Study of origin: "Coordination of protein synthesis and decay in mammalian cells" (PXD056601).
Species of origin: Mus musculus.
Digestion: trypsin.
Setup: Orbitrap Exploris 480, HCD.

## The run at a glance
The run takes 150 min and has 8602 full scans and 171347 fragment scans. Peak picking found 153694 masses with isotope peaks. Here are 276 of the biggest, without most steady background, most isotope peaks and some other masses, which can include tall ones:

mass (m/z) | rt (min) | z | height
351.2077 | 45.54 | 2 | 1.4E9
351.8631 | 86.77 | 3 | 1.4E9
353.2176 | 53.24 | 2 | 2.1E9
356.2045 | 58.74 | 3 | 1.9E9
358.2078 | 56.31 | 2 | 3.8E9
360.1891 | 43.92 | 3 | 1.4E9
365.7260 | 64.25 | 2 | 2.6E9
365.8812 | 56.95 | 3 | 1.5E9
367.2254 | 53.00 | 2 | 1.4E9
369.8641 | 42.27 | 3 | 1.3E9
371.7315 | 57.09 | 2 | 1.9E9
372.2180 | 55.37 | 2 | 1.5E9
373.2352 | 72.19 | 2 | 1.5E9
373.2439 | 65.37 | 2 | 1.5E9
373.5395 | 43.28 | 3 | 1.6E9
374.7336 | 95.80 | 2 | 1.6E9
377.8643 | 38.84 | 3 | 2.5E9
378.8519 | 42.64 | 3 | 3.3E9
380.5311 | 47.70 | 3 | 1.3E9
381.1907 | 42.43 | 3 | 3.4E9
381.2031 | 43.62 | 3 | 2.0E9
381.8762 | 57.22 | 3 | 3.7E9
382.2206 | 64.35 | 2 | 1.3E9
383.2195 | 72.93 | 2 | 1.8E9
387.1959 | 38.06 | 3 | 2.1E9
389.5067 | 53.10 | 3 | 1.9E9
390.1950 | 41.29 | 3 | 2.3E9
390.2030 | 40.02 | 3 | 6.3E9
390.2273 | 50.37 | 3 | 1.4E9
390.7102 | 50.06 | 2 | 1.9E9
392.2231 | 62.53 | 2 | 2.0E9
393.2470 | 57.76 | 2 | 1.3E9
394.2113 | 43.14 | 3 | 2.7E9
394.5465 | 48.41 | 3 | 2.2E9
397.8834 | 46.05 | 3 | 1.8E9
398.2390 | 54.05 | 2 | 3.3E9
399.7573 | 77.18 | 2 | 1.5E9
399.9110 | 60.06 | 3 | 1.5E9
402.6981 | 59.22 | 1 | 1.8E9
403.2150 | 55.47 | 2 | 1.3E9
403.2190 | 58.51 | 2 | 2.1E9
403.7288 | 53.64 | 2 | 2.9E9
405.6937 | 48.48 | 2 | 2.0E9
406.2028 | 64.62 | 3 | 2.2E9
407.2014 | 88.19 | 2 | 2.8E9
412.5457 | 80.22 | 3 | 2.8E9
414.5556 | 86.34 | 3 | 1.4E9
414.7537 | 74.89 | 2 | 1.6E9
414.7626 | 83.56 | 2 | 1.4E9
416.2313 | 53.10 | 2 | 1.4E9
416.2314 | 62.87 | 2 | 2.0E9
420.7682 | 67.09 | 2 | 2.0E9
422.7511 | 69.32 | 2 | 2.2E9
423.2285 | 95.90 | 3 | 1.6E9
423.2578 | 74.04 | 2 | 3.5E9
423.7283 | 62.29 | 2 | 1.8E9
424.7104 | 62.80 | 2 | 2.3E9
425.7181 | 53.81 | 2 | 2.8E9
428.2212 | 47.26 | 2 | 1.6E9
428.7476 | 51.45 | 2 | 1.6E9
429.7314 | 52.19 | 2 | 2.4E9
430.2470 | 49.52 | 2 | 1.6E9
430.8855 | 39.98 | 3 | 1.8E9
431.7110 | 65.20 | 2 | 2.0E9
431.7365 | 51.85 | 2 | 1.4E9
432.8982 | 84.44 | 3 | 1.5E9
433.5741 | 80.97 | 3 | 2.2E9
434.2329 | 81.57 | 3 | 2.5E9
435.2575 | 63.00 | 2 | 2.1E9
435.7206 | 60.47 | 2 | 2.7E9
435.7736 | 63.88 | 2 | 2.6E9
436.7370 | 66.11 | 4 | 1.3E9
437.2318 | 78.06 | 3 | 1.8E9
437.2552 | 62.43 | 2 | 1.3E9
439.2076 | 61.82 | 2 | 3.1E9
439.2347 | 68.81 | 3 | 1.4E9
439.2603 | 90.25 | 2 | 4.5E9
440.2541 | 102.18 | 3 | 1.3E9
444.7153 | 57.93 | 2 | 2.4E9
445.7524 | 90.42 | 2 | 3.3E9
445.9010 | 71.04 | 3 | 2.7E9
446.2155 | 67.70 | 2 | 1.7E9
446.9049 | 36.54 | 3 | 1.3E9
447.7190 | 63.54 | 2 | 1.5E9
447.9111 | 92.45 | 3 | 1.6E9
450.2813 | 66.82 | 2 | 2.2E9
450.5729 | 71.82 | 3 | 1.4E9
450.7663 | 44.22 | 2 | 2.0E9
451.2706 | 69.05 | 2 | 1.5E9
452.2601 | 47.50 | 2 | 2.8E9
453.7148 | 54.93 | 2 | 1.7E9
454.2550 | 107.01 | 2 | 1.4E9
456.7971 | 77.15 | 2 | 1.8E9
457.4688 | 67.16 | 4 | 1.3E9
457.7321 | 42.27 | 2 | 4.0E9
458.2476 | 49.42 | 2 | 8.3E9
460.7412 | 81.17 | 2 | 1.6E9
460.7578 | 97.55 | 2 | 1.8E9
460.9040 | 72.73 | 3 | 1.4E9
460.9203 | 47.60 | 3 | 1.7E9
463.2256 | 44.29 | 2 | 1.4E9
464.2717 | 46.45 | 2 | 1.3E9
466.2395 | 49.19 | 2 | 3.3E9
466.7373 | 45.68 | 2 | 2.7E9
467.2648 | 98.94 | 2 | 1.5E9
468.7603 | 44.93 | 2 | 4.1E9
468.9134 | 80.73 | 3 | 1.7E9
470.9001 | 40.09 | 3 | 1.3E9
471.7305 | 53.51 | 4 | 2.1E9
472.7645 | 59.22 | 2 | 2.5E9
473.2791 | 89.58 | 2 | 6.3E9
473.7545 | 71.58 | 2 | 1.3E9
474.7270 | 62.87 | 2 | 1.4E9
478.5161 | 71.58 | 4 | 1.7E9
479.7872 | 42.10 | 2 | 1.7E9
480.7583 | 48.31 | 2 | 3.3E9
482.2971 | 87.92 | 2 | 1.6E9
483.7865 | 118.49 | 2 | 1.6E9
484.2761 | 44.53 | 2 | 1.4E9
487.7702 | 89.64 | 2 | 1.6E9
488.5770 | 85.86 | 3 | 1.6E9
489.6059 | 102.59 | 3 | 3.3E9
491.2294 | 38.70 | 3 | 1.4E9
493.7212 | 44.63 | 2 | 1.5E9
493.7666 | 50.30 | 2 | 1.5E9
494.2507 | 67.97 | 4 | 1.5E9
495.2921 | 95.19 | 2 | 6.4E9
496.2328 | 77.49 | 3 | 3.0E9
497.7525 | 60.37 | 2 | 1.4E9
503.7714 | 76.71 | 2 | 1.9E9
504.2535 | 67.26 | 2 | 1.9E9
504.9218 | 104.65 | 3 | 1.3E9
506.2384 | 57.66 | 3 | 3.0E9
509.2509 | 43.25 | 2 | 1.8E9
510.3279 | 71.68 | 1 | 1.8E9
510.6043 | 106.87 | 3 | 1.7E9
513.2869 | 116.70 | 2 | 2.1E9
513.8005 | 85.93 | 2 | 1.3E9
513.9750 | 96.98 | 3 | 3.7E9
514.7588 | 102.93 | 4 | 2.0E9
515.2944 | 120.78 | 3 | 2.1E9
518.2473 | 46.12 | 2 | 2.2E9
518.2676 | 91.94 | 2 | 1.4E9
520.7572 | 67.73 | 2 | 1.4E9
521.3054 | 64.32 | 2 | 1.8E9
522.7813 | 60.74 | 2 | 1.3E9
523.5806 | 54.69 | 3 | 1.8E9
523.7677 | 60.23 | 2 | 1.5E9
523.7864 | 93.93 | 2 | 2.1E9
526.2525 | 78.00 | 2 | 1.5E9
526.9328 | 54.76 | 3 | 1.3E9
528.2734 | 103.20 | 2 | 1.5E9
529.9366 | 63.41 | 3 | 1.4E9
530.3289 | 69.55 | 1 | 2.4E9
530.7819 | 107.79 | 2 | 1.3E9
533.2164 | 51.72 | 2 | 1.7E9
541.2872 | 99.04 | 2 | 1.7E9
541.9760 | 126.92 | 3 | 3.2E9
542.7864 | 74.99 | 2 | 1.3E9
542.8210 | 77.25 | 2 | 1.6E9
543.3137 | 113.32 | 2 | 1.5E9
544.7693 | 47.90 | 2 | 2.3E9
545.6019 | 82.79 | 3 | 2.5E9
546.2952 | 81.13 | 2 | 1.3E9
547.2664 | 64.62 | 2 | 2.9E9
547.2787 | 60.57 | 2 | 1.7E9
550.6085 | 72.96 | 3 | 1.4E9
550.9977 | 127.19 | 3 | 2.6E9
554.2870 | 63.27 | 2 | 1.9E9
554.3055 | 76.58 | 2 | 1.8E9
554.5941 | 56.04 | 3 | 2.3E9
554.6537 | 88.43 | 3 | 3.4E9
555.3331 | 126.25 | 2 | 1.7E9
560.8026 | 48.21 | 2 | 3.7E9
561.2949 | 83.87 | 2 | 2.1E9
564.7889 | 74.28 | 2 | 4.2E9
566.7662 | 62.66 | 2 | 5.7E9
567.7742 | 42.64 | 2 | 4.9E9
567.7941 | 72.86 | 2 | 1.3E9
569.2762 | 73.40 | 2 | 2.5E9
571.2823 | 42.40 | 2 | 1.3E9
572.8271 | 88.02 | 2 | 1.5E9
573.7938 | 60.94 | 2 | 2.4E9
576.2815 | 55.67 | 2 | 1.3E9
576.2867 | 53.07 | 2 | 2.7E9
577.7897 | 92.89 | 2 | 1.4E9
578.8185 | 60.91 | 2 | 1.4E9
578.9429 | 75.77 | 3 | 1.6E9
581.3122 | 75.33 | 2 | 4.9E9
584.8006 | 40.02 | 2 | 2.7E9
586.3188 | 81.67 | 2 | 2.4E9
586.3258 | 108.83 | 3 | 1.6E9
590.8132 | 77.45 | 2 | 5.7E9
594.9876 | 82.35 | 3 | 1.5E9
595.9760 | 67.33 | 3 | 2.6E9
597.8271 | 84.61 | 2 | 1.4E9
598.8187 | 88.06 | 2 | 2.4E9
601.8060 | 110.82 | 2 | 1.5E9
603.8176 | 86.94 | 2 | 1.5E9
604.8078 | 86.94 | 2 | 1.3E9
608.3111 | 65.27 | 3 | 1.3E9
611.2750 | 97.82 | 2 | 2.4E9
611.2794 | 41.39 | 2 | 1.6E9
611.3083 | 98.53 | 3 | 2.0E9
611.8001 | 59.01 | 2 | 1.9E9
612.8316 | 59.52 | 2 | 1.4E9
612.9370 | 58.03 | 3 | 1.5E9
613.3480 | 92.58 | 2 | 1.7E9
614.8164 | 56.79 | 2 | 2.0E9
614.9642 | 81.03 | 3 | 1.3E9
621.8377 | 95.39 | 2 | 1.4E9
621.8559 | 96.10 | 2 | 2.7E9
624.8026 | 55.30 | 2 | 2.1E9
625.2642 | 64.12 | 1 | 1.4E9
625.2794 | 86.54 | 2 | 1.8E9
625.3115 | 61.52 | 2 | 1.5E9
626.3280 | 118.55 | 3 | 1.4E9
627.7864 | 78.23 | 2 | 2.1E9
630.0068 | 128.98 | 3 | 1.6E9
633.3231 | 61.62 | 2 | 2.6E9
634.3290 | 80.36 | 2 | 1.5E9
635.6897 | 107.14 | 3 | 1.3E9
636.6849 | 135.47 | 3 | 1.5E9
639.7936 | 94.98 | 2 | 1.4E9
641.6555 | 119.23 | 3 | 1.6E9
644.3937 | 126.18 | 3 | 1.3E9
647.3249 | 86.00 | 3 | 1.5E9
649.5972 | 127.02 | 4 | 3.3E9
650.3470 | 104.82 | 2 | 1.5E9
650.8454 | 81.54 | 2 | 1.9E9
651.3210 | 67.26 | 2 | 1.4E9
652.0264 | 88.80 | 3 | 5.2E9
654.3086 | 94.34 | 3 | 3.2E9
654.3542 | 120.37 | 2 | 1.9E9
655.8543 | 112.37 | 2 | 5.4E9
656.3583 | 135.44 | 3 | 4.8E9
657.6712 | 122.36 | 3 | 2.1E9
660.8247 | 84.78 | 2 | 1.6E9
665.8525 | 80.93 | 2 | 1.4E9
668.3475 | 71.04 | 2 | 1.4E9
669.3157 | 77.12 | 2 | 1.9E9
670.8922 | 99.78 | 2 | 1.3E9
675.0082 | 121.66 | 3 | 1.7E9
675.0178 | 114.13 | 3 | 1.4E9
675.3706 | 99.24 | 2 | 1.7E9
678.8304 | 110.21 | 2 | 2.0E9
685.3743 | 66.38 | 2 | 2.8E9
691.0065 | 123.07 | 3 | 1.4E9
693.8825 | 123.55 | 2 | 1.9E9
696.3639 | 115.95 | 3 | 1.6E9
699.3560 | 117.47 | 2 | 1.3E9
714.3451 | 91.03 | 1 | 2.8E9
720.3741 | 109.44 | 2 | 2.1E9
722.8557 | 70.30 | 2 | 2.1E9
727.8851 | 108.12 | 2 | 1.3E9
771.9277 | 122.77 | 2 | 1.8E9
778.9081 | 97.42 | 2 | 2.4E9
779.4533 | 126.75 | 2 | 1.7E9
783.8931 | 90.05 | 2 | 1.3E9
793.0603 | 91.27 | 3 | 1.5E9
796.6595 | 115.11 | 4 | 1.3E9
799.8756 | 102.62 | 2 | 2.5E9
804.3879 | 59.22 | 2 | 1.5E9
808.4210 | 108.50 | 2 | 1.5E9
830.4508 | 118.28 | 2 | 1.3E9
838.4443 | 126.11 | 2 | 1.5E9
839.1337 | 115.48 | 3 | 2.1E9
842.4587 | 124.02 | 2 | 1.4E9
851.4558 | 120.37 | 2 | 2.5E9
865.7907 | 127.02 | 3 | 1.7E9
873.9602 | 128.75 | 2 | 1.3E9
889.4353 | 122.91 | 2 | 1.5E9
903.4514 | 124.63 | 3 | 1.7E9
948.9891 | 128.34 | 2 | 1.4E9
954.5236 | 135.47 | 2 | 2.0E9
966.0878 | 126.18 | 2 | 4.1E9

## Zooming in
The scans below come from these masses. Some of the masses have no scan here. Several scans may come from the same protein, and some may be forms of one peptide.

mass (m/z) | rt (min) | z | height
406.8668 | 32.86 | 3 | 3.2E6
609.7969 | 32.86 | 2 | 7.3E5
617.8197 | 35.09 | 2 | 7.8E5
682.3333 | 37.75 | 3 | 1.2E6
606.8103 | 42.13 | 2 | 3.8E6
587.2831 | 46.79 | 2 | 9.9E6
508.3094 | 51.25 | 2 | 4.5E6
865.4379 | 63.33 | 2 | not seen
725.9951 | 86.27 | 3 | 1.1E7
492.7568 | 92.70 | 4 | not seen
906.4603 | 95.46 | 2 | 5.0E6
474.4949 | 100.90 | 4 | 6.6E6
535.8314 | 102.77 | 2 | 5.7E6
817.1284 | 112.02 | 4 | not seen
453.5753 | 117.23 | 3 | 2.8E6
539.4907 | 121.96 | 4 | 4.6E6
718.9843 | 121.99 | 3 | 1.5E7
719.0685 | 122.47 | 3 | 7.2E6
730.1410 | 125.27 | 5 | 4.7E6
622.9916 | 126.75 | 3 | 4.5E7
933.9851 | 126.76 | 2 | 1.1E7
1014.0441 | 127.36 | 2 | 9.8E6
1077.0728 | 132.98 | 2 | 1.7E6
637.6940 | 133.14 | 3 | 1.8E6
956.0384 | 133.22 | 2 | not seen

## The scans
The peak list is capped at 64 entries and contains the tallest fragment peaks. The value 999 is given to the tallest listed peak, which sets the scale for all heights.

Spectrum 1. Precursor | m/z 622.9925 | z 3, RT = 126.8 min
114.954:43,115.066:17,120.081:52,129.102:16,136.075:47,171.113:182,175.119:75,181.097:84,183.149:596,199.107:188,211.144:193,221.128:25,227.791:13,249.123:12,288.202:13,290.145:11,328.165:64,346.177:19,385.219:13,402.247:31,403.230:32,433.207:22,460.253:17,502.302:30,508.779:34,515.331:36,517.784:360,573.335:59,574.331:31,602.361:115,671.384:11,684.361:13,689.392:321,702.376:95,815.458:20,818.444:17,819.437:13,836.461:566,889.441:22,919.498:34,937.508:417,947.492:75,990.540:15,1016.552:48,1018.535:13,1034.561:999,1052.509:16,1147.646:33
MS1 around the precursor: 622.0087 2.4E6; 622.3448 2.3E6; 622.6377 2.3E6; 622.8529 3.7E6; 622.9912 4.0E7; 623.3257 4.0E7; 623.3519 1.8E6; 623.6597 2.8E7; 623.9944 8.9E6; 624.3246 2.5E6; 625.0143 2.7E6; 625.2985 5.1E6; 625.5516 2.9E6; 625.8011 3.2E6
Matches:
  LKDFNVGDYIEAVLDR - 0.90
Identified fragments: 702.376 = y6+ | 175.119 = y1+ | 573.335 = y5+ | 120.081 = immonium F | 136.075 = immonium Y | 403.230 = y3+ | 502.302 = y4+ | 889.441 = b8+ | 815.458 = y7+ | 1052.509 = b9+ | 385.219 = y3-H2O+ | 684.361 = y6-H2O+ | 290.145 = y2+

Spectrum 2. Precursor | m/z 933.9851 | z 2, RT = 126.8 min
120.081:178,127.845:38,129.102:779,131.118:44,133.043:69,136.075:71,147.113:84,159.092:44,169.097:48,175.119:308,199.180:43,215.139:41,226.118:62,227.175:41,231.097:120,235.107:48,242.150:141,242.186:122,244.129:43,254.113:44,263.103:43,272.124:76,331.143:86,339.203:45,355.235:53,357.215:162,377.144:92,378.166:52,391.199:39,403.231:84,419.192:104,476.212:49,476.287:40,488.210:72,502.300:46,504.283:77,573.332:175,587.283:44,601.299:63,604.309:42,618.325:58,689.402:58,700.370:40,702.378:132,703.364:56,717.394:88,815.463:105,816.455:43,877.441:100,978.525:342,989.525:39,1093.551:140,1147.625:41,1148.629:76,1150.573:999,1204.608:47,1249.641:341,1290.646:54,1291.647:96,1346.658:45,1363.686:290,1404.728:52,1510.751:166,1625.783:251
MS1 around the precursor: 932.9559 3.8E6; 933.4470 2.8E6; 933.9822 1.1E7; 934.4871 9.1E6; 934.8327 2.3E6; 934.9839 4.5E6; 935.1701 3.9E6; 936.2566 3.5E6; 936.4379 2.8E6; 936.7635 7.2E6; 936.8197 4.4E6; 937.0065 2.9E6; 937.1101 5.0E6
The same neutral mass as scan 1, in a different charge state and at about the same time. The peaks in common include scan 1's y1+, y3+, y4+, y5+, y6+ and y7+.
Matches:
  LKDFNVGDYIEAVLDR - 0.99
Identified fragments: 1150.573 = y10+ | 978.525 = y8+ | 1249.641 = y11+ | 175.119 = y1+ | 1363.686 = y12+ | 1625.783 = y14+ | 120.081 = immonium F | 573.332 = y5+ | 1510.751 = y13+ | 357.215 = b3+ | 1093.551 = y9+ | 702.378 = y6+ | 242.186 = b2+ | 815.463 = y7+ | 877.441 = y15++ | 377.144 = int(DFN) | 717.394 = b6+ | 403.231 = y3+ | 504.283 = b4+ | 272.124 = int(VGD) | 136.075 = immonium Y | 601.299 = b5-NH3+ | 689.402 = a6+ | 618.325 = b5+ | 476.212 = int(DFNV) | 235.107 = int(DF-CO) | 502.300 = y4+ | 1346.658 = y12-NH3+ | 339.203 = b3-H2O+ | 263.103 = int(DF) | 244.129 = int(KD) | 700.370 = b6-NH3+ | 476.287 = a4+ | 391.199 = int(KDF)

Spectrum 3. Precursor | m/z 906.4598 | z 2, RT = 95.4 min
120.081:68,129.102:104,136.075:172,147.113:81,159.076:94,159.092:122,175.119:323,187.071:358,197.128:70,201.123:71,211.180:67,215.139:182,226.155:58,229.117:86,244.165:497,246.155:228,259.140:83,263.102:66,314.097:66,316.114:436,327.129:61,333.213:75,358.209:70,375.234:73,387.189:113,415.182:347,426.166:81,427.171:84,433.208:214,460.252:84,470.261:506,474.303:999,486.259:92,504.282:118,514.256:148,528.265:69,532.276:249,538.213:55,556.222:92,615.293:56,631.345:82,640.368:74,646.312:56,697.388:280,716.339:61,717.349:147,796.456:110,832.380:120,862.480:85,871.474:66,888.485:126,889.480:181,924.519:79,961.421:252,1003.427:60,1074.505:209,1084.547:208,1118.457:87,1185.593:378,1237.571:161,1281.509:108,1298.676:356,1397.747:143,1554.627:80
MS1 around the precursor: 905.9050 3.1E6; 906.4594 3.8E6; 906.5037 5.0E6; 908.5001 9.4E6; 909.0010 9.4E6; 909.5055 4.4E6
Matches:
  GEEVVLTC[Carbamidomethyl]QVGGLPEPK - 0.99
Identified fragments: 470.261 = y4+ | 244.165 = y2+ | 316.114 = b3+ | 1185.593 = y11+ | 187.071 = b2+ | 1298.676 = y12+ | 415.182 = b4+ | 697.388 = y7+ | 1084.547 = y10+ | 514.256 = b5+ | 1397.747 = y13+ | 387.189 = a4+ | 796.456 = y8+ | 129.102 = y1-H2O+ | 159.076 = a2+ | 486.259 = a5+ | 147.113 = y1+ | 924.519 = y9+ | 640.368 = y6+ | 226.155 = y2-H2O+

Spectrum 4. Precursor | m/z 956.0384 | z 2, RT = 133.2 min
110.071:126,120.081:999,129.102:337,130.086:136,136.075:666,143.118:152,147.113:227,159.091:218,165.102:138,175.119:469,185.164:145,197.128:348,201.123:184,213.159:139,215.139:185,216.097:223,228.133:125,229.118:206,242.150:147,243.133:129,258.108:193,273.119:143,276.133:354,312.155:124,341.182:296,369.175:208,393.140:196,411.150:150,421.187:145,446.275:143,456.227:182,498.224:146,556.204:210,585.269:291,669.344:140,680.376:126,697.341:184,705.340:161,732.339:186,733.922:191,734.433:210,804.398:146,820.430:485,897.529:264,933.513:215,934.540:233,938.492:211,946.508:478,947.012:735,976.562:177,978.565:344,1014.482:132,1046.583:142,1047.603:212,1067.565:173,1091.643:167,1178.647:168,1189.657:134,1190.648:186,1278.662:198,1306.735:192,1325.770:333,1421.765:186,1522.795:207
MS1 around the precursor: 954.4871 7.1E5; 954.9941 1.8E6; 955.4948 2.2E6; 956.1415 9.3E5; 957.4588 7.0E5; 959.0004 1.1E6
Matches:
  QEGLSAPLLWLQSSLIR - 0.45
  RSPAAFTSPPIGTVTPALK - 0.05
Different peptides fit this precursor.
Identified fragments (top candidate): 175.119 = y1+ | 1325.770 = y11+ | 159.091 = immonium W | 258.108 = b2+ | 733.922 = y13-NH3++ | 1190.648 = b11-H2O+ | 498.224 = b5-NH3+

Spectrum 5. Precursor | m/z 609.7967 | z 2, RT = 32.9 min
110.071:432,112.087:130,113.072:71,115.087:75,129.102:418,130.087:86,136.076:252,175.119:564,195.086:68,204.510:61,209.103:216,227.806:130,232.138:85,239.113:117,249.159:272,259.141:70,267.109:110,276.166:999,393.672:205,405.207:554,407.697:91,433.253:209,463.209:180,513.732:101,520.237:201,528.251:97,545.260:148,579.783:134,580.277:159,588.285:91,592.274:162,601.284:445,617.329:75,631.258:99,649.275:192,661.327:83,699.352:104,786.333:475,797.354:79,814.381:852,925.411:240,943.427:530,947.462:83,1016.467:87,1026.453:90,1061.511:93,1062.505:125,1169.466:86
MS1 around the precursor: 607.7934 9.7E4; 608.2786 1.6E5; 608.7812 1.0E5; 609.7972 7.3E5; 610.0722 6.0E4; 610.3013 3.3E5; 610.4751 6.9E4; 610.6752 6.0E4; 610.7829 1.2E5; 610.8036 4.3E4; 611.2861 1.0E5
Matches:
  YLRHEDETR - 0.99
Identified fragments: 276.166 = y2+ | 814.381 = b6+ | 175.119 = y1+ | 405.207 = y3+ | 943.427 = b7+ | 786.333 = y6+ | 601.284 = precursor-NH3++ | 110.071 = immonium H | 249.159 = a2+ | 136.076 = immonium Y | 925.411 = b7-H2O+ | 433.253 = b3+ | 393.672 = y6++ | 520.237 = y4+ | 649.275 = y5+ | 463.209 = b7-H2O++ | 112.087 = immonium R-NH3 | 239.113 = int(HE-CO) | 267.109 = int(HE) | 699.352 = b5+ | 513.732 = b8-H2O++ | 631.258 = y5-H2O+ | 407.697 = b6++ | 1026.453 = b8-H2O+ | 797.354 = b6-NH3+ | 259.141 = b2-H2O+

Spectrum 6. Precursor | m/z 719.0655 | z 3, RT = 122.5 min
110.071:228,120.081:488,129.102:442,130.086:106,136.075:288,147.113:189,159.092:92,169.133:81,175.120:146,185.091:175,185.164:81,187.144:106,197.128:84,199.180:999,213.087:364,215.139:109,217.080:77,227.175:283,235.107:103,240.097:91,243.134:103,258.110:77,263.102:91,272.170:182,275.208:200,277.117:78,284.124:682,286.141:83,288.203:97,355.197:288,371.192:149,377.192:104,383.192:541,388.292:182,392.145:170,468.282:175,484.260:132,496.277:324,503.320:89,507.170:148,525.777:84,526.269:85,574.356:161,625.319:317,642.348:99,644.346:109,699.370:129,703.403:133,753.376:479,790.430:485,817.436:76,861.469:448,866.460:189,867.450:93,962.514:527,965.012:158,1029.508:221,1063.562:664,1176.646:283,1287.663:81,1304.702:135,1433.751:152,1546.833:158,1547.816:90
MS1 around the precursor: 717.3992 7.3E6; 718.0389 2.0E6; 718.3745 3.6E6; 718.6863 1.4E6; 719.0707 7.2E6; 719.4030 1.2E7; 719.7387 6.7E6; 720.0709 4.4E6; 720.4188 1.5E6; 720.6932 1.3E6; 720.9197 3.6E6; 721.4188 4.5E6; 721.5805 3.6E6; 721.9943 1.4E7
Matches:
  LLPDAVLEQLTTASEADIKK - 0.99
Identified fragments: 199.180 = a2+ | 284.124 = int(PDA) | 1063.562 = y10+ | 383.192 = int(PDAV) | 962.514 = y9+ | 790.430 = y7+ | 861.469 = y8+ | 129.102 = y1-H2O+ | 213.087 = int(PD) | 496.277 = int(PDAVL) | 625.319 = int(PDAVLE) | 1176.646 = y11+ | 227.175 = b2+ | 275.208 = y2+ | 147.113 = y1+ | 388.292 = y3+ | 185.091 = int(PD-CO) | 574.356 = y5+ | 965.012 = y18++ | 1546.833 = y14+ | 1433.751 = y13+ | 371.192 = int(LEQ) | 1304.702 = y12+ | 703.403 = y6+ | 215.139 = int(LT) | 644.346 = y12-NH3++ | 187.144 = int(LT-CO) | 130.086 = y1-NH3+ | 243.134 = int(LE) | 240.097 = int(EQ-H2O) | 503.320 = y4+ | 197.128 = int(LT-H2O) | 286.141 = int(DAV) | 217.080 = int(SE) | 258.110 = int(EQ)

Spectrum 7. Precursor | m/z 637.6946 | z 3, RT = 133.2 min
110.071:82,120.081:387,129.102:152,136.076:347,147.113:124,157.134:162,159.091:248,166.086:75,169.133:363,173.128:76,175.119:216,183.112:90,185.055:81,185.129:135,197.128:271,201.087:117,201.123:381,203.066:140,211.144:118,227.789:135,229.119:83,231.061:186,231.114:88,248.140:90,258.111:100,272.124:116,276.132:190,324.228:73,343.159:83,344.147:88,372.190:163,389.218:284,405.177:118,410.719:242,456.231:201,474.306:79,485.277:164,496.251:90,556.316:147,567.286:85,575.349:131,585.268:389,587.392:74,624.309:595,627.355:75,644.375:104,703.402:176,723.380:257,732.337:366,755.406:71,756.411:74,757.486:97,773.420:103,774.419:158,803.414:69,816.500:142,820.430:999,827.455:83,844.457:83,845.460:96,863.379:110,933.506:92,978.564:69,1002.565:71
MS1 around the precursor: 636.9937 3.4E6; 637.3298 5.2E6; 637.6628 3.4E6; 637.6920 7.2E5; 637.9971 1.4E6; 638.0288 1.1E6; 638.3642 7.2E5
Matches:
  QEGLSAPLLWLQSSLIR - 0.90
Identified fragments: 159.091 = immonium W | 175.119 = y1+ | 703.402 = y6+ | 816.500 = y7+ | 575.349 = y5+ | 258.111 = b2+ | 1002.565 = y8+

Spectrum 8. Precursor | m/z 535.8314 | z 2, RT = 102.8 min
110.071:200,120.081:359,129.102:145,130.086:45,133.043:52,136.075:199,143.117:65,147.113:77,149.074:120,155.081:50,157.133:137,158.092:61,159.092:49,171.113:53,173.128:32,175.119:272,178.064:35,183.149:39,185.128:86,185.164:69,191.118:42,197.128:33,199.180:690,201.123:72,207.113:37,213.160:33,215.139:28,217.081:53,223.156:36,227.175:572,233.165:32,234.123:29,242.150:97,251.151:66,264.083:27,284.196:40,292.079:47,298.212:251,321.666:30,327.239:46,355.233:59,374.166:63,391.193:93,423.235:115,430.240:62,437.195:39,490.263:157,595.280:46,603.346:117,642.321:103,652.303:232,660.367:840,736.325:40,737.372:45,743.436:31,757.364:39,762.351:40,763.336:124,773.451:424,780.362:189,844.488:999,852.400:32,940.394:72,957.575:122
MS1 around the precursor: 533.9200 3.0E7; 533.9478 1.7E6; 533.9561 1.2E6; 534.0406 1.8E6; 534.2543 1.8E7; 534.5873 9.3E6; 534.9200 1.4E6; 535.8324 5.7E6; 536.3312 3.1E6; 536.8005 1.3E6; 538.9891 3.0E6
Matches:
  LLALGLVSER - 0.99
Identified fragments: 844.488 = y8+ | 660.367 = y6+ | 199.180 = a2+ | 227.175 = b2+ | 773.451 = y7+ | 175.119 = y1+ | 298.212 = b3+ | 490.263 = y4+ | 157.133 = int(LA-CO) | 957.575 = y9+ | 603.346 = y5+ | 242.150 = int(ALG) | 391.193 = y3+ | 185.128 = int(LA) | 185.164 = int(LV-CO) | 143.117 = int(LG-CO) | 374.166 = y3-NH3+ | 158.092 = y1-NH3+ | 355.233 = int(LALG) | 171.113 = int(LG) | 217.081 = int(SE) | 284.196 = int(LGL) | 213.160 = int(LV)

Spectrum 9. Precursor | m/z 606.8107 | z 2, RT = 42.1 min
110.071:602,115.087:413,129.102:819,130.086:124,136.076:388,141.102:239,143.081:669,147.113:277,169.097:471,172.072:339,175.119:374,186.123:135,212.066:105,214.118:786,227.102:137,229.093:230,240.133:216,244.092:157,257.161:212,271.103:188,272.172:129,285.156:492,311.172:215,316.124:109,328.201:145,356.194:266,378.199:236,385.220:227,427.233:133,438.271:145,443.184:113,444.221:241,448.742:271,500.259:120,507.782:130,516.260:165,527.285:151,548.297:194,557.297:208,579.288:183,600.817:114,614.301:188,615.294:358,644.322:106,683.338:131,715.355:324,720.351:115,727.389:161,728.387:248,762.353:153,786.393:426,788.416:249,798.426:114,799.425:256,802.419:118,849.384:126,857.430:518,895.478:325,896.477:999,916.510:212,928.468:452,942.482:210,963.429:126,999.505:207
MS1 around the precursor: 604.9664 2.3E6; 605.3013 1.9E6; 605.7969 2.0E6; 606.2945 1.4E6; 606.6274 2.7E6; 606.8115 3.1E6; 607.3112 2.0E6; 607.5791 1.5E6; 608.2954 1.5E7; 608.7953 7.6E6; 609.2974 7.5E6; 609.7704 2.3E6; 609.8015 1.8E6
Matches:
  AAAAAAAAQMHTK - 0.99
Identified fragments: 129.102 = y1-H2O+ | 214.118 = b3+ | 143.081 = b2+ | 110.071 = immonium H | 857.430 = y8+ | 285.156 = b4+ | 928.468 = y9+ | 786.393 = y7+ | 115.087 = a2+ | 715.355 = y6+ | 147.113 = y1+ | 356.194 = b5+ | 385.220 = y3+ | 257.161 = a4+ | 999.505 = y10+ | 516.260 = y4+ | 328.201 = a5+ | 186.123 = a3+ | 427.233 = b6+ | 130.086 = y1-NH3+ | 500.259 = y10++ | 644.322 = y5+
Looks chimeric with: NGGSPALNNNPR, charge 2, m/z 605.80; its peaks: 172.072 = b2+ | 175.119 = y1+ | 229.093 = b3+ | 272.172 = y2+ | 316.124 = b4+ | 614.301 = y5+ | 727.389 = y6+ | 798.426 = y7+ | 895.478 = y8+

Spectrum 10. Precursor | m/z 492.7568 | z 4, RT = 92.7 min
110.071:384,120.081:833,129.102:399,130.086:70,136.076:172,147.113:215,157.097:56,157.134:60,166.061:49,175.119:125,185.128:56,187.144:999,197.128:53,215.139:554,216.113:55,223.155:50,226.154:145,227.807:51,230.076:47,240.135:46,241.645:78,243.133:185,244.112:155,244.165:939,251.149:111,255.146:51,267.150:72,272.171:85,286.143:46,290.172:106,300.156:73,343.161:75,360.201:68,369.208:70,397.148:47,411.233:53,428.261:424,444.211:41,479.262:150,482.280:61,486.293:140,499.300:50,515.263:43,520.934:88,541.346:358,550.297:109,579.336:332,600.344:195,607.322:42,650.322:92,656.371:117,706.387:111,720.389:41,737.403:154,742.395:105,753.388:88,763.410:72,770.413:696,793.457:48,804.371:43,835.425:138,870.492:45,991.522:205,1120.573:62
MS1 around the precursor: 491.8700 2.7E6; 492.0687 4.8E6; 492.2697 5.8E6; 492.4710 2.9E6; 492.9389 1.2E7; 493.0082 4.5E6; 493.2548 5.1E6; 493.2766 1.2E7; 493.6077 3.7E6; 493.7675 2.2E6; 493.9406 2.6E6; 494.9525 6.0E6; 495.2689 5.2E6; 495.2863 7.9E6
Matches:
  FFLHGSDLNSLHTNLPR - 0.90
Identified fragments: 120.081 = immonium F | 110.071 = immonium H | 600.344 = y5+ | 737.403 = y6+ | 175.119 = y1+ | 520.934 = y14+++ | 272.171 = y2+ | 343.161 = int(DLN) | 267.150 = a2+ | 369.208 = y6++ | 360.201 = y6-H2O++ | 482.280 = y4-NH3+ | 255.146 = y2-NH3+ | 499.300 = y4+ | 397.148 = int(HGSD) | 804.371 = b7+ | 720.389 = y6-NH3+

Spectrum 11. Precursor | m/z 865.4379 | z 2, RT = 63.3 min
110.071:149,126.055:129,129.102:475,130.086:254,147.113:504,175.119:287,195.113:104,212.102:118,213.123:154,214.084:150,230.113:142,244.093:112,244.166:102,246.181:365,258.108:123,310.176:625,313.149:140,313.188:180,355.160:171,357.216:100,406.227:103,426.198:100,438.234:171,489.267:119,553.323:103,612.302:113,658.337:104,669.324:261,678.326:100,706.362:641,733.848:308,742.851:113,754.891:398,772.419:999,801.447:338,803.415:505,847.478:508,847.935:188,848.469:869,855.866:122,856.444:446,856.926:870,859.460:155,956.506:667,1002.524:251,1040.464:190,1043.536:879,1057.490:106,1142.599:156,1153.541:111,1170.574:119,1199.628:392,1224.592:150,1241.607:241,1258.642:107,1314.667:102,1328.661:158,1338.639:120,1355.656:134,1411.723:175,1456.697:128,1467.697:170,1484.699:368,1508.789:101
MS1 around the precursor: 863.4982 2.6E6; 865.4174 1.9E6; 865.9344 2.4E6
Matches:
  GSSVAEGVSPSPPTAATSK - 0.99
Identified fragments: 772.419 = y8+ | 1043.536 = y11+ | 856.926 = precursor-NH3++ | 956.506 = y10+ | 147.113 = y1+ | 129.102 = y1-H2O+ | 1199.628 = y13+ | 669.324 = b8-H2O+ | 130.086 = y1-NH3+ | 438.234 = int(PPTAA) | 1328.661 = y14+ | 1142.599 = y12+ | 859.460 = y9+ | 214.084 = b3-H2O+ | 313.149 = b4-H2O+ | 258.108 = int(AEG) | 658.337 = y7-NH3+ | 406.227 = y4+

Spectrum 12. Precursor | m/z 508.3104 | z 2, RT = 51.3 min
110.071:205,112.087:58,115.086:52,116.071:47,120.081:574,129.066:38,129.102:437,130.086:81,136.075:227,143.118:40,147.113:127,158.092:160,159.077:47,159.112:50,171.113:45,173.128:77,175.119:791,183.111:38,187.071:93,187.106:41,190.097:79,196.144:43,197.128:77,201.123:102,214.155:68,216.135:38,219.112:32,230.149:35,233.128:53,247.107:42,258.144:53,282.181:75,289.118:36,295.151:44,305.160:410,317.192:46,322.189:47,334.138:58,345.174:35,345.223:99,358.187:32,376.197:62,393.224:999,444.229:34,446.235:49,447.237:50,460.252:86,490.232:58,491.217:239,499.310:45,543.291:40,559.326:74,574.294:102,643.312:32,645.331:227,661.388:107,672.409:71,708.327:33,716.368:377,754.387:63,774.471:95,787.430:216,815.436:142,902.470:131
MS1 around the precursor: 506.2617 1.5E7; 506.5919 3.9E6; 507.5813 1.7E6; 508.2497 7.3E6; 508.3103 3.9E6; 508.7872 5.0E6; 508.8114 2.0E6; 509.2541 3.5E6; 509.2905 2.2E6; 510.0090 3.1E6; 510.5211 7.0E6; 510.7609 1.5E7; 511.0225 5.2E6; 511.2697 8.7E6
Matches:
  QIIGEISKK - 0.90
Identified fragments: 129.102 = y1-H2O+ | 147.113 = y1+ | 661.388 = y6+ | 774.471 = y7+ | 130.086 = y1-NH3+ | 214.155 = a2+ | 322.189 = y6-H2O++ | 499.310 = precursor-H2O++
Looks chimeric with: LSVAAQEAAR, charge 2, m/z 508.28; its peaks: 175.119 = y1+ | 201.123 = b2+ | 317.192 = y3+ | 446.235 = y4+ | 574.294 = y5+ | 645.331 = y6+ | 716.368 = y7+ | 815.436 = y8+ | 902.470 = y9+

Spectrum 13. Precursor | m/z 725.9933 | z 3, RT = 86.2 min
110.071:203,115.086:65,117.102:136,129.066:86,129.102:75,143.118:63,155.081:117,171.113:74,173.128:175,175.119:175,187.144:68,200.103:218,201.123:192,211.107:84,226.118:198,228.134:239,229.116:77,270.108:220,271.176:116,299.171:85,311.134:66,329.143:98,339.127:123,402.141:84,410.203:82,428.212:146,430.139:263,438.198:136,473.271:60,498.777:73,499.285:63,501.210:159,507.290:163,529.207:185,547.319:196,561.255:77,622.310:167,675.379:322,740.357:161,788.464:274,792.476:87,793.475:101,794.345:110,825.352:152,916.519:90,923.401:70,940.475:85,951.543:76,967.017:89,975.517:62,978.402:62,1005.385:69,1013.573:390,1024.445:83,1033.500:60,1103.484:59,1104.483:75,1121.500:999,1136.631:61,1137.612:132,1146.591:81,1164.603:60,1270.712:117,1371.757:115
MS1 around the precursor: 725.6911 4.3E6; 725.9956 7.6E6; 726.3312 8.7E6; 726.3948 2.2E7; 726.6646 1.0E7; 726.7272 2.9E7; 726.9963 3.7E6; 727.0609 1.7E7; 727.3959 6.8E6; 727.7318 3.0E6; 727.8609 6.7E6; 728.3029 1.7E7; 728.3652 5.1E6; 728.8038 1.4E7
Matches:
  AGAVEVPGDC[Carbamidomethyl]VPTEGDYHFR - 0.99
Identified fragments: 1121.500 = y9+ | 430.139 = int(PGDC[Carbamidomethyl]) | 270.108 = int(PGD) | 200.103 = b3+ | 110.071 = immonium H | 529.207 = int(PGDC[Carbamidomethyl]V) | 175.119 = y1+ | 622.310 = y4+ | 825.352 = y14++ | 428.212 = b5+ | 271.176 = a4+ | 129.066 = b2+ | 299.171 = b4+ | 1024.445 = y8+ | 410.203 = b5-H2O+ | 561.255 = y9++ | 1104.483 = y9-NH3+ | 923.401 = y7+ | 1103.484 = y9-H2O+
Looks chimeric with: VQQAELHTGSLPQIQSTALR, charge 3, m/z 726.39; its peaks: 228.134 = b2+ | 547.319 = y5+ | 675.379 = y6+ | 788.464 = y7+ | 916.519 = y8+ | 1013.573 = y9+ | 1164.603 = b11+ | 1270.712 = y12+ | 1371.757 = y13+

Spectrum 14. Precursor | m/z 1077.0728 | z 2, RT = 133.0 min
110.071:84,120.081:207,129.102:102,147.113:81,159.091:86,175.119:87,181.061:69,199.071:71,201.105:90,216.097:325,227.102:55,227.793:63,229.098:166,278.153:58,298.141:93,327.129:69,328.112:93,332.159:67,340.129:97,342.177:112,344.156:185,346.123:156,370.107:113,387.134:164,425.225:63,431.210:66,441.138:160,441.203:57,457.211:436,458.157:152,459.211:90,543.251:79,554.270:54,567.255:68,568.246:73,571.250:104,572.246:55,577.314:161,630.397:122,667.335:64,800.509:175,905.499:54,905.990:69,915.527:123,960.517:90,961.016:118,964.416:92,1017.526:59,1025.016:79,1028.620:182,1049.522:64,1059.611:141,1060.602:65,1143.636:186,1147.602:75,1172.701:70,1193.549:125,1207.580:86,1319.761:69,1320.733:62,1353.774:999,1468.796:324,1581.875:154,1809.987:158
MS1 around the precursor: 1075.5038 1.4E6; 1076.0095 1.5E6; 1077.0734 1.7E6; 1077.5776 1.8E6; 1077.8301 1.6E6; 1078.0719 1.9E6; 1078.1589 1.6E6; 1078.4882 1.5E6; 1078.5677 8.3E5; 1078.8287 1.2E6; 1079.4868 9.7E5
Matches:
  SQQPMLDPIDLDAVSALLAR - 0.90
Identified fragments: 1353.774 = y13+ | 457.211 = int(PMLD) | 216.097 = b2+ | 1468.796 = y14+ | 1143.636 = y11+ | 344.156 = b3+ | 1028.620 = y10+ | 800.509 = y8+ | 229.098 = int(PM) | 1809.987 = y17+ | 1581.875 = y15+ | 915.527 = y9+ | 630.397 = y6+ | 961.016 = y18-NH3++ | 201.105 = int(PM-CO) | 960.517 = y18-H2O++ | 175.119 = y1+ | 199.071 = b2-NH3+ | 327.129 = b3-NH3+ | 667.335 = b6-H2O+ | 441.203 = b4+ | 572.246 = b5+ | 905.499 = y17++

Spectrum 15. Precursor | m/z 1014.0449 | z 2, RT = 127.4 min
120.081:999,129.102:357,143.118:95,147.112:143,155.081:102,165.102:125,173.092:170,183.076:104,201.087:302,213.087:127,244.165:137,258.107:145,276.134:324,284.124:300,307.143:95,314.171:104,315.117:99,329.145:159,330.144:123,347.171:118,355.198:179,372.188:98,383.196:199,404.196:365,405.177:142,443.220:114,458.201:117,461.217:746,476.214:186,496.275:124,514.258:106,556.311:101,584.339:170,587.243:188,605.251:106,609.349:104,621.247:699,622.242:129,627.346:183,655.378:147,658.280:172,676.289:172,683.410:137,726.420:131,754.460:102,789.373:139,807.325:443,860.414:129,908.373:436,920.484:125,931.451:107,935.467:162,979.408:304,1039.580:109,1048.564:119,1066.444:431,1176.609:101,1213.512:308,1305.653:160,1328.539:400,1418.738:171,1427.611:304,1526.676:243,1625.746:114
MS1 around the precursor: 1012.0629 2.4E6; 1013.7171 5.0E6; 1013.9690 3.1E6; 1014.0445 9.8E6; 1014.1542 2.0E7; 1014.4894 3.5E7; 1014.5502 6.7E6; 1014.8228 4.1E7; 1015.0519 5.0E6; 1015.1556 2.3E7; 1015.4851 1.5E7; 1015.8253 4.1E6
Relative to scan 6, this peptide measures about 128.10 Da lighter. The peaks in common include scan 6's y1+. Shifted by that mass: that scan's y10+ to 935.467 (y9+ here), y12+ to 1176.609 (y11+ here), y13+ to 1305.653 (y12+ here), y14+ to 1418.738 (y13+ here).
Matches:
  LLPDAVLEQLTTASEADIK - 0.90
Identified fragments: 129.102 = y1-H2O+ | 1418.738 = y13+ | 935.467 = y9+ | 1305.653 = y12+ | 147.112 = y1+ | 1176.609 = y11+
Looks chimeric with: EAFQEALAAAGDKLVVVDFSATWC[Carbamidomethyl]GPC[Carbamidomethyl]K, charge 3, m/z 1014.15; its peaks: 201.087 = b2+ | 307.143 = y2+ | 404.196 = y3+ | 461.217 = y4+ | 476.214 = b4+ | 621.247 = y5+ | 676.289 = b6+ | 789.373 = b7+ | 807.325 = y6+ | 860.414 = b8+ | 908.373 = y7+ | 931.451 = b9+ | 979.408 = y8+ | 1066.444 = y9+ | 1213.512 = y10+ | 1328.539 = y11+ | 1427.611 = y12+ | 1526.676 = y13+ | 1625.746 = y14+

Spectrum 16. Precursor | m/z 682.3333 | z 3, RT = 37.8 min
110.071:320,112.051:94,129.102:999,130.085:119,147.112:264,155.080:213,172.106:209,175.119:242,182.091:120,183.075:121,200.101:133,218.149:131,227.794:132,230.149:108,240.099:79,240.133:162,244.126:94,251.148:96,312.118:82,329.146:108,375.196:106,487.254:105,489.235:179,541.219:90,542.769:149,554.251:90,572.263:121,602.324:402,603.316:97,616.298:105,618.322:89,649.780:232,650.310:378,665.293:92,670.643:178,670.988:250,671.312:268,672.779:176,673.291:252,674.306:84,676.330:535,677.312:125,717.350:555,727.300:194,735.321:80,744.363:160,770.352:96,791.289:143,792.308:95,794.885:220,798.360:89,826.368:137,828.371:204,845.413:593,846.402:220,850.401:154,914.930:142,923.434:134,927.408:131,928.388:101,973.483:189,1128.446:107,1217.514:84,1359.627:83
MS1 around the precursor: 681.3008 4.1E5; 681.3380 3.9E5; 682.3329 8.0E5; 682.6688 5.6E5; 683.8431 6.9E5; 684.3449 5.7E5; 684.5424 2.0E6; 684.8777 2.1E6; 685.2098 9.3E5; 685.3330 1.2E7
Matches:
  QAEQTKEEQKQDLNAER - 0.99
Identified fragments: 845.413 = y7+ | 717.350 = y6+ | 676.330 = precursor-H2O+++ | 602.324 = y5+ | 671.312 = y11-H2O++ | 175.119 = y1+ | 794.885 = y13++ | 172.106 = a2+ | 828.371 = y7-NH3+ | 973.483 = y8+ | 489.235 = y4+ | 744.363 = y12++ | 850.401 = y14-NH3++ | 542.769 = y9-NH3++ | 914.930 = y15-NH3++ | 923.434 = y15++ | 200.101 = b2+ | 927.408 = b8-NH3+ | 183.075 = b2-NH3+ | 182.091 = b2-H2O+ | 329.146 = b3+ | 230.149 = int(TK) | 375.196 = y3+ | 487.254 = y8++ | 770.352 = b13-NH3++ | 541.219 = b5-NH3+ | 798.360 = b7-NH3+ | 1359.627 = y11+ | 312.118 = b3-NH3+

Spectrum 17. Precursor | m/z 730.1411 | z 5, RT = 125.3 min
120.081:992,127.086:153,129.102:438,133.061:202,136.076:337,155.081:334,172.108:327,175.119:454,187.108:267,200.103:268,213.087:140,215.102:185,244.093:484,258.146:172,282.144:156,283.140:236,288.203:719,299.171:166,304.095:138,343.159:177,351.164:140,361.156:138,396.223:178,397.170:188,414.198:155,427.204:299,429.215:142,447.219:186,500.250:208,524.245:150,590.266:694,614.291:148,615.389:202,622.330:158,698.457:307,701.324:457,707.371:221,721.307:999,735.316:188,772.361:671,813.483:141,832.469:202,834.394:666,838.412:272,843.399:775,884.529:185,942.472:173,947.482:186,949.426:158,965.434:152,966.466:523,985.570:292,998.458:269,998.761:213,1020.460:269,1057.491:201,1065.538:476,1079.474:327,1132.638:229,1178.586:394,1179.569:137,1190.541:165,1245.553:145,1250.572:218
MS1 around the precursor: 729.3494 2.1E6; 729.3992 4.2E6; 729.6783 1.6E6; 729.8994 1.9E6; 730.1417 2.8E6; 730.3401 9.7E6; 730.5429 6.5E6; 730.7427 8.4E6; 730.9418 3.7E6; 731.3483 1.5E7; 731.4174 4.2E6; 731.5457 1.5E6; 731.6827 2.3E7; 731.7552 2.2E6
Matches:
  QAVDQISSGFFSPKDPDC[Carbamidomethyl]FKDVVNMLMYHDR - 0.90
Identified fragments: 721.307 = y5+ | 120.081 = immonium F | 590.266 = y4+ | 834.394 = y6+ | 175.119 = y1+ | 136.076 = immonium Y | 1079.474 = y8+ | 172.108 = a2+ | 427.204 = y3+ | 1020.460 = y16++ | 200.103 = b2+ | 1250.572 = b12-NH3+ | 397.170 = b4-NH3+ | 343.159 = int(VDQ) | 299.171 = b3+ | 1190.541 = y19++ | 282.144 = b3-NH3+ | 414.198 = b4+ | 965.434 = y7+ | 524.245 = b5-H2O+ | 361.156 = y5++
Looks chimeric with: SVAAFTADPLSLLR, charge 2, m/z 730.91; its peaks: 187.108 = b2+ | 258.146 = b3+ | 288.203 = y2+ | 698.457 = y6+ | 813.483 = y7+ | 985.570 = y9+ | 1132.638 = y10+

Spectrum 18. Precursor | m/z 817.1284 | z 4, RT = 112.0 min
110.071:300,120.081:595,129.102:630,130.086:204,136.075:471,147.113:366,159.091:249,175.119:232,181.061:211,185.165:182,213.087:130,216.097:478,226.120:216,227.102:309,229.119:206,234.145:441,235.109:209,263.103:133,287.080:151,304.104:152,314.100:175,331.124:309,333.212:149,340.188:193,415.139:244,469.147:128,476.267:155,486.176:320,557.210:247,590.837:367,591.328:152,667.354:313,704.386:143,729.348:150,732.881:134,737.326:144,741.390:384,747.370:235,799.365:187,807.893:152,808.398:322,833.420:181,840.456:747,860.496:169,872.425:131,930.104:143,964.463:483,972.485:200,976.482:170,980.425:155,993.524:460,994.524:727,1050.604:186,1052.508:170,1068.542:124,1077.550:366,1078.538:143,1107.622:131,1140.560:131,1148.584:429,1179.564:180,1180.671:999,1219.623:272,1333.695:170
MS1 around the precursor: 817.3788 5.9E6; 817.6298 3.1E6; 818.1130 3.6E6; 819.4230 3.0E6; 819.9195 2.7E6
Matches:
  SQDFSSFDDTGKNSLGDMFSPIRDDAVVSK - 0.90
Identified fragments: 129.102 = y1-H2O+ | 120.081 = immonium F | 216.097 = b2+ | 234.145 = y2+ | 147.113 = y1+ | 667.354 = y12++ | 331.124 = b3+ | 130.086 = y1-NH3+ | 314.100 = b3-NH3+ | 1333.695 = y12+ | 333.212 = y3+ | 930.104 = y26+++ | 732.881 = y13++ | 1068.542 = y20++

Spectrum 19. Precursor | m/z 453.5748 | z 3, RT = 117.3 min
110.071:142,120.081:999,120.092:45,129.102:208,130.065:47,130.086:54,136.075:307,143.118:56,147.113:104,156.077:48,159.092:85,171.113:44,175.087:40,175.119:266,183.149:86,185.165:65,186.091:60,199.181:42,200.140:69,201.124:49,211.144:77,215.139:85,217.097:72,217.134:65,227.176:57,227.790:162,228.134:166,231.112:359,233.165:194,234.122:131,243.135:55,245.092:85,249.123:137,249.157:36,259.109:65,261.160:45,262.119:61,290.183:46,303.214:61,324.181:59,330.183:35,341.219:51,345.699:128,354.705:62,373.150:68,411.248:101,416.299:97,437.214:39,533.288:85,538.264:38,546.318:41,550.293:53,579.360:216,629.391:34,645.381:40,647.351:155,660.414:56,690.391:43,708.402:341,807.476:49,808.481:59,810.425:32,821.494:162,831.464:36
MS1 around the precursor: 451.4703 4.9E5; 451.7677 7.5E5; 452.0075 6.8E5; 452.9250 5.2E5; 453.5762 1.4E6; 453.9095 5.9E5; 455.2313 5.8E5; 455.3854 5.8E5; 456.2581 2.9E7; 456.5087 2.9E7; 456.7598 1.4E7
Matches:
  EFNFLEYLKR - 0.99
Identified fragments: 120.081 = immonium F | 708.402 = y5+ | 136.075 = immonium Y | 175.119 = y1+ | 579.360 = y4+ | 233.165 = int(FL-CO) | 821.494 = y6+ | 249.123 = a2+ | 234.122 = int(FN-CO) | 345.699 = y5-H2O++ | 411.248 = y6++ | 416.299 = y3+ | 215.139 = int(LE-CO) | 533.288 = y8-NH3++ | 200.140 = y3-NH3++ | 373.150 = b3-H2O+ | 259.109 = b2-H2O+ | 354.705 = y5++ | 262.119 = int(FN) | 303.214 = y2+ | 243.135 = int(LE) | 290.183 = y4++ | 261.160 = int(FL) | 690.391 = y5-H2O+

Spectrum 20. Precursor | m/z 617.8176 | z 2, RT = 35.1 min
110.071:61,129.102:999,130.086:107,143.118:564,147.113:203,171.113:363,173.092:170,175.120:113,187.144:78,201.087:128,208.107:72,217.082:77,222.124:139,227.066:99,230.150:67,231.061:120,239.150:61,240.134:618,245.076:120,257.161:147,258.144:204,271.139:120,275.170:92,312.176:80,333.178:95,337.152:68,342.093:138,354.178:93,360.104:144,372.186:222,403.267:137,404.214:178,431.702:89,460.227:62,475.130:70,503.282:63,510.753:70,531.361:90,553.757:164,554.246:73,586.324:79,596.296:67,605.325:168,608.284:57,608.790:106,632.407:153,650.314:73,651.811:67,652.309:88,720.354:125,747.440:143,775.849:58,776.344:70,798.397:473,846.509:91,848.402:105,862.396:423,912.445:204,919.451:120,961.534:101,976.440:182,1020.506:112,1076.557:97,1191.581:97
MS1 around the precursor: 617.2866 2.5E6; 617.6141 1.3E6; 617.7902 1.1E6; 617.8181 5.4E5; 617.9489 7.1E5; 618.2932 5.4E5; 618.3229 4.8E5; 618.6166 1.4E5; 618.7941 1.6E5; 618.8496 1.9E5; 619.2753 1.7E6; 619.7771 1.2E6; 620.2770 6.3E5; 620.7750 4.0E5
Matches:
  LTTAQDGHVHR - 0.90
Identified fragments: 605.325 = y5+ | 720.354 = y6+ | 919.451 = y8+ | 175.120 = y1+ | 1020.506 = y9+ | 848.402 = y7+ | 312.176 = y2+ | 187.144 = a2+ | 510.753 = y9++ | 460.227 = y8++ | 110.071 = immonium H
Looks chimeric with: VAEDDEDDDVDTKKQK, charge 3, m/z 617.28; its peaks: 147.113 = y1+ | 171.113 = b2+ | 275.170 = y2+ | 403.267 = y3+ | 531.361 = y4+ | 632.407 = y5+ | 747.440 = y6+ | 846.509 = y7+ | 961.534 = y8+ | 1076.557 = y9+ | 1191.581 = y10+

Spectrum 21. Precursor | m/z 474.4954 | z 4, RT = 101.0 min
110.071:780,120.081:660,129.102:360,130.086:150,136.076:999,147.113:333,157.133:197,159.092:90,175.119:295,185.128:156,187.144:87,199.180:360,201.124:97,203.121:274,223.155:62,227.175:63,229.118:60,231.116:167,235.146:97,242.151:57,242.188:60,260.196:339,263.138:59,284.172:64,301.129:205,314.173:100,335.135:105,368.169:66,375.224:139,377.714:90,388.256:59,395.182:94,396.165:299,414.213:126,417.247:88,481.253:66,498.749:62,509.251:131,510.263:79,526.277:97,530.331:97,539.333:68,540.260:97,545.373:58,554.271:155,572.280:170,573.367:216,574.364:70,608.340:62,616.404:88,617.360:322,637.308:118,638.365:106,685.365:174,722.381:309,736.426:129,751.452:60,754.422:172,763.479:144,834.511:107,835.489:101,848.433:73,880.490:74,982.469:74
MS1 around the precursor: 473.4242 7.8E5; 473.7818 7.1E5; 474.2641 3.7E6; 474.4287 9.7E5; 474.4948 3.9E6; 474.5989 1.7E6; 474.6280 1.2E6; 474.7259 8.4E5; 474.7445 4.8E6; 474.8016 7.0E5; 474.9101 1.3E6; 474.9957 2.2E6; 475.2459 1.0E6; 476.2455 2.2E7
Matches:
  QFHIQLNEMHSLLER - 0.90
Identified fragments: 110.071 = immonium H | 120.081 = immonium F | 617.360 = y5+ | 396.165 = b3-NH3+ | 175.119 = y1+ | 754.422 = y6+ | 509.251 = b4-NH3+ | 637.308 = b5-NH3+ | 530.331 = y4+ | 526.277 = b4+ | 395.182 = b3-H2O+ | 377.714 = y6++ | 417.247 = y3+ | 498.749 = y8-H2O++
Looks chimeric with: YHISALYVVDLK, charge 3, m/z 474.26; its peaks: 147.113 = y1+ | 260.196 = y2+ | 301.129 = b2+ | 375.224 = y3+ | 414.213 = b3+ | 572.280 = b5+ | 685.365 = b6+ | 736.426 = y6+ | 848.433 = b7+

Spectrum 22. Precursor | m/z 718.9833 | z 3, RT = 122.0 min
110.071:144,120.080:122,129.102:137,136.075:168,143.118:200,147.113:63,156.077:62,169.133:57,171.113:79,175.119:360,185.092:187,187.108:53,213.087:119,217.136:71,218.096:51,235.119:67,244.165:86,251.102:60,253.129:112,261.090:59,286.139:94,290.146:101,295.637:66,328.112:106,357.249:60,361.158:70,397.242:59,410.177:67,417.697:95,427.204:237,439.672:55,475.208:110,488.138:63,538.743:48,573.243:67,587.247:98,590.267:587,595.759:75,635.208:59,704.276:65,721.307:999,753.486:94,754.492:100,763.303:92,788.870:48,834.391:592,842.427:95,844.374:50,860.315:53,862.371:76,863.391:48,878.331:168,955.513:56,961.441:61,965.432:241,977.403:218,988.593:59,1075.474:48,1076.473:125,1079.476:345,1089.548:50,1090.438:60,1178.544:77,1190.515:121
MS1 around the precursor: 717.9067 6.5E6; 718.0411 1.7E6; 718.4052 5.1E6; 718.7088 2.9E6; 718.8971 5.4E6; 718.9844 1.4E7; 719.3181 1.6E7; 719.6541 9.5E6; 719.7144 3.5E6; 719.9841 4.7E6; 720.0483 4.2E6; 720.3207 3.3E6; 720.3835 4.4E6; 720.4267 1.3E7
Relative to scan 17, this peptide measures about 1491.74 Da lighter. Recurring here: that scan's y1+, y3+, y4+, y5+, y5++, y6+, y7+ and y8+.
Matches:
  DPDC[Carbamidomethyl]FKDVVNMLMYHDR - 0.98
Identified fragments: 721.307 = y5+ | 834.391 = y6+ | 590.267 = y4+ | 175.119 = y1+ | 1079.476 = y8+ | 965.432 = y7+ | 427.204 = y3+ | 977.403 = b8+ | 185.092 = a2+ | 878.331 = b7+ | 136.075 = immonium Y | 110.071 = immonium H | 1076.473 = b9+ | 120.080 = immonium F | 1190.515 = b10+ | 213.087 = b2+ | 328.112 = b3+ | 290.146 = y2+ | 587.247 = b10-NH3++ | 417.697 = y6++ | 763.303 = b6+ | 1178.544 = y9+ | 595.759 = b10++ | 361.158 = y5++ | 573.243 = y4-NH3+ | 410.177 = y3-NH3+ | 295.637 = y4++ | 704.276 = y5-NH3+ | 635.208 = b5+ | 439.672 = b7++ | 860.315 = b7-H2O+ | 538.743 = b9++

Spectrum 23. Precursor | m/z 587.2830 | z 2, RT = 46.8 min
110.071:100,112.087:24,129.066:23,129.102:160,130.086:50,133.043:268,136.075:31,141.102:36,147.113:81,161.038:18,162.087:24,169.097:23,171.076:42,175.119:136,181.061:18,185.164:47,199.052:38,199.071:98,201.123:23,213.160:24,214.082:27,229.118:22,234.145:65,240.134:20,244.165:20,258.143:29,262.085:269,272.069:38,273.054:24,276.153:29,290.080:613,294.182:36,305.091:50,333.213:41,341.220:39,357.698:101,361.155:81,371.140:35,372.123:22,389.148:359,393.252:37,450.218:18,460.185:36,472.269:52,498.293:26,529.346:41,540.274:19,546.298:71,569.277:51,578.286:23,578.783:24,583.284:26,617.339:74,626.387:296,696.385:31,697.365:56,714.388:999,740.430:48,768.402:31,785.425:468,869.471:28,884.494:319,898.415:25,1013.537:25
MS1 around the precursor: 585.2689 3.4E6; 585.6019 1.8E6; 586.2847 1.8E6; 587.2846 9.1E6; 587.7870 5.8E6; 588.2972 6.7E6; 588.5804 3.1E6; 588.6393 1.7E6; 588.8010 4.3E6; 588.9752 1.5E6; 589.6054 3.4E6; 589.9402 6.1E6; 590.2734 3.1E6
Matches:
  C[Carbamidomethyl]EVAPAGSQVR - 0.90
Identified fragments: 714.388 = y7+ | 290.080 = b2+ | 785.425 = y8+ | 389.148 = b3+ | 884.494 = y9+ | 262.085 = a2+ | 133.043 = a1+ | 175.119 = y1+ | 357.698 = y7++ | 361.155 = a3+ | 617.339 = y6+ | 546.298 = y5+ | 697.365 = y7-NH3+ | 272.069 = b2-H2O+ | 141.102 = int(AP-CO) | 460.185 = b4+ | 371.140 = b3-H2O+ | 768.402 = y8-NH3+ | 1013.537 = y10+ | 112.087 = immonium R-NH3 | 578.783 = precursor-H2O++ isotope | 169.097 = int(AP) | 578.286 = precursor-H2O++ | 201.123 = int(EV-CO) | 129.066 = int(AG) | 229.118 = int(EV) | 240.134 = int(APA) | 540.274 = int(PAGSQV)

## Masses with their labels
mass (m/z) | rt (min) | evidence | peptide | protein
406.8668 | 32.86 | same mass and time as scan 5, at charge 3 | YLRHEDETR | Timeless
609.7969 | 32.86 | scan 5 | YLRHEDETR | Timeless
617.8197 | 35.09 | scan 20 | LTTAQDGHVHR | Obsl1
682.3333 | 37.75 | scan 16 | QAEQTKEEQKQDLNAER | Wwc2
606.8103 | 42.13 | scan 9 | AAAAAAAAQMHTK | Mtcl3
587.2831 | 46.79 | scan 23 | C[Carbamidomethyl]EVAPAGSQVR | Obsl1
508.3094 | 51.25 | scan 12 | QIIGEISKK | Isy1
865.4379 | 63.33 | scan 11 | GSSVAEGVSPSPPTAATSK | Mtcl3
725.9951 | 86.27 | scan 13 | AGAVEVPGDC[Carbamidomethyl]VPTEGDYHFR | Obsl1
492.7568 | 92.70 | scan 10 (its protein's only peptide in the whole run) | FFLHGSDLNSLHTNLPR | Ttpal (rests on one peptide)
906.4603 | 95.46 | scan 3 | GEEVVLTC[Carbamidomethyl]QVGGLPEPK | Obsl1
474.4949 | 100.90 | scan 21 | QFHIQLNEMHSLLER | Nedd1
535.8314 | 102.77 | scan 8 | LLALGLVSER | Timeless
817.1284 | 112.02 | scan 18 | SQDFSSFDDTGKNSLGDMFSPIRDDAVVSK | Nedd1
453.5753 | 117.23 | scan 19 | EFNFLEYLKR | Timeless
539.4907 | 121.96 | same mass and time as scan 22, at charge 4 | DPDC[Carbamidomethyl]FKDVVNMLMYHDR | Pygb
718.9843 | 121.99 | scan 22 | DPDC[Carbamidomethyl]FKDVVNMLMYHDR | Pygb
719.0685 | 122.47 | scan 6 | LLPDAVLEQLTTASEADIKK | Nol7
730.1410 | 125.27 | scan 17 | QAVDQISSGFFSPKDPDC[Carbamidomethyl]FKDVVNMLMYHDR | Pygb
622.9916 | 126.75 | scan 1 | LKDFNVGDYIEAVLDR | Pygb
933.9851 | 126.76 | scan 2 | LKDFNVGDYIEAVLDR | Pygb
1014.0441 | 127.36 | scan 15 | LLPDAVLEQLTTASEADIK | Nol7
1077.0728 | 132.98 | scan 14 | SQQPMLDPIDLDAVSALLAR | Wwc2
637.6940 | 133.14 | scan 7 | QEGLSAPLLWLQSSLIR | Timeless
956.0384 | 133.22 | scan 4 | QEGLSAPLLWLQSSLIR (only a guess) | Timeless, if the peptide is right

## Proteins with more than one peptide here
- Scans 1, 2, 17 and 22: 3 peptides of Glycogen phosphorylase, brain form (Pygb, Q8CI94). These scans cover residues 255-270 and 741-771 of its 843 residues.
- Scans 3, 13, 20 and 23: 4 peptides of Obscurin-like protein 1 (Obsl1, D3YYU8). These scans cover residues 142-158, 572-591, 1103-1113 and 1404-1414 of its 1804 residues.
- Scans 5, 7, 8 and 19: 4 peptides of Protein timeless homolog (Timeless, Q9R1X4). These scans cover residues 41-49, 682-691, 926-935 and 1009-1025 of its 1197 residues. Scan 4 may belong here too.
- Scans 6 and 15: 2 peptides of U3 small nucleolar RNA-associated protein NOL7 (Nol7, Q9D7Z3). These scans cover residues 109-128 of its 254 residues.
- Scans 9 and 11: 2 peptides of Microtubule cross-linking factor 3 (Mtcl3, Q6NZL0). These scans cover residues 206-224 and 268-280 of its 945 residues.
- Scans 14 and 16: 2 peptides of Protein WWC2 (Wwc2, Q6NXJ0). These scans cover residues 844-863 and 1123-1139 of its 1187 residues.
- Scans 18 and 21: 2 peptides of Protein NEDD1 (Nedd1, P33215). These scans cover residues 392-421 and 621-635 of its 660 residues.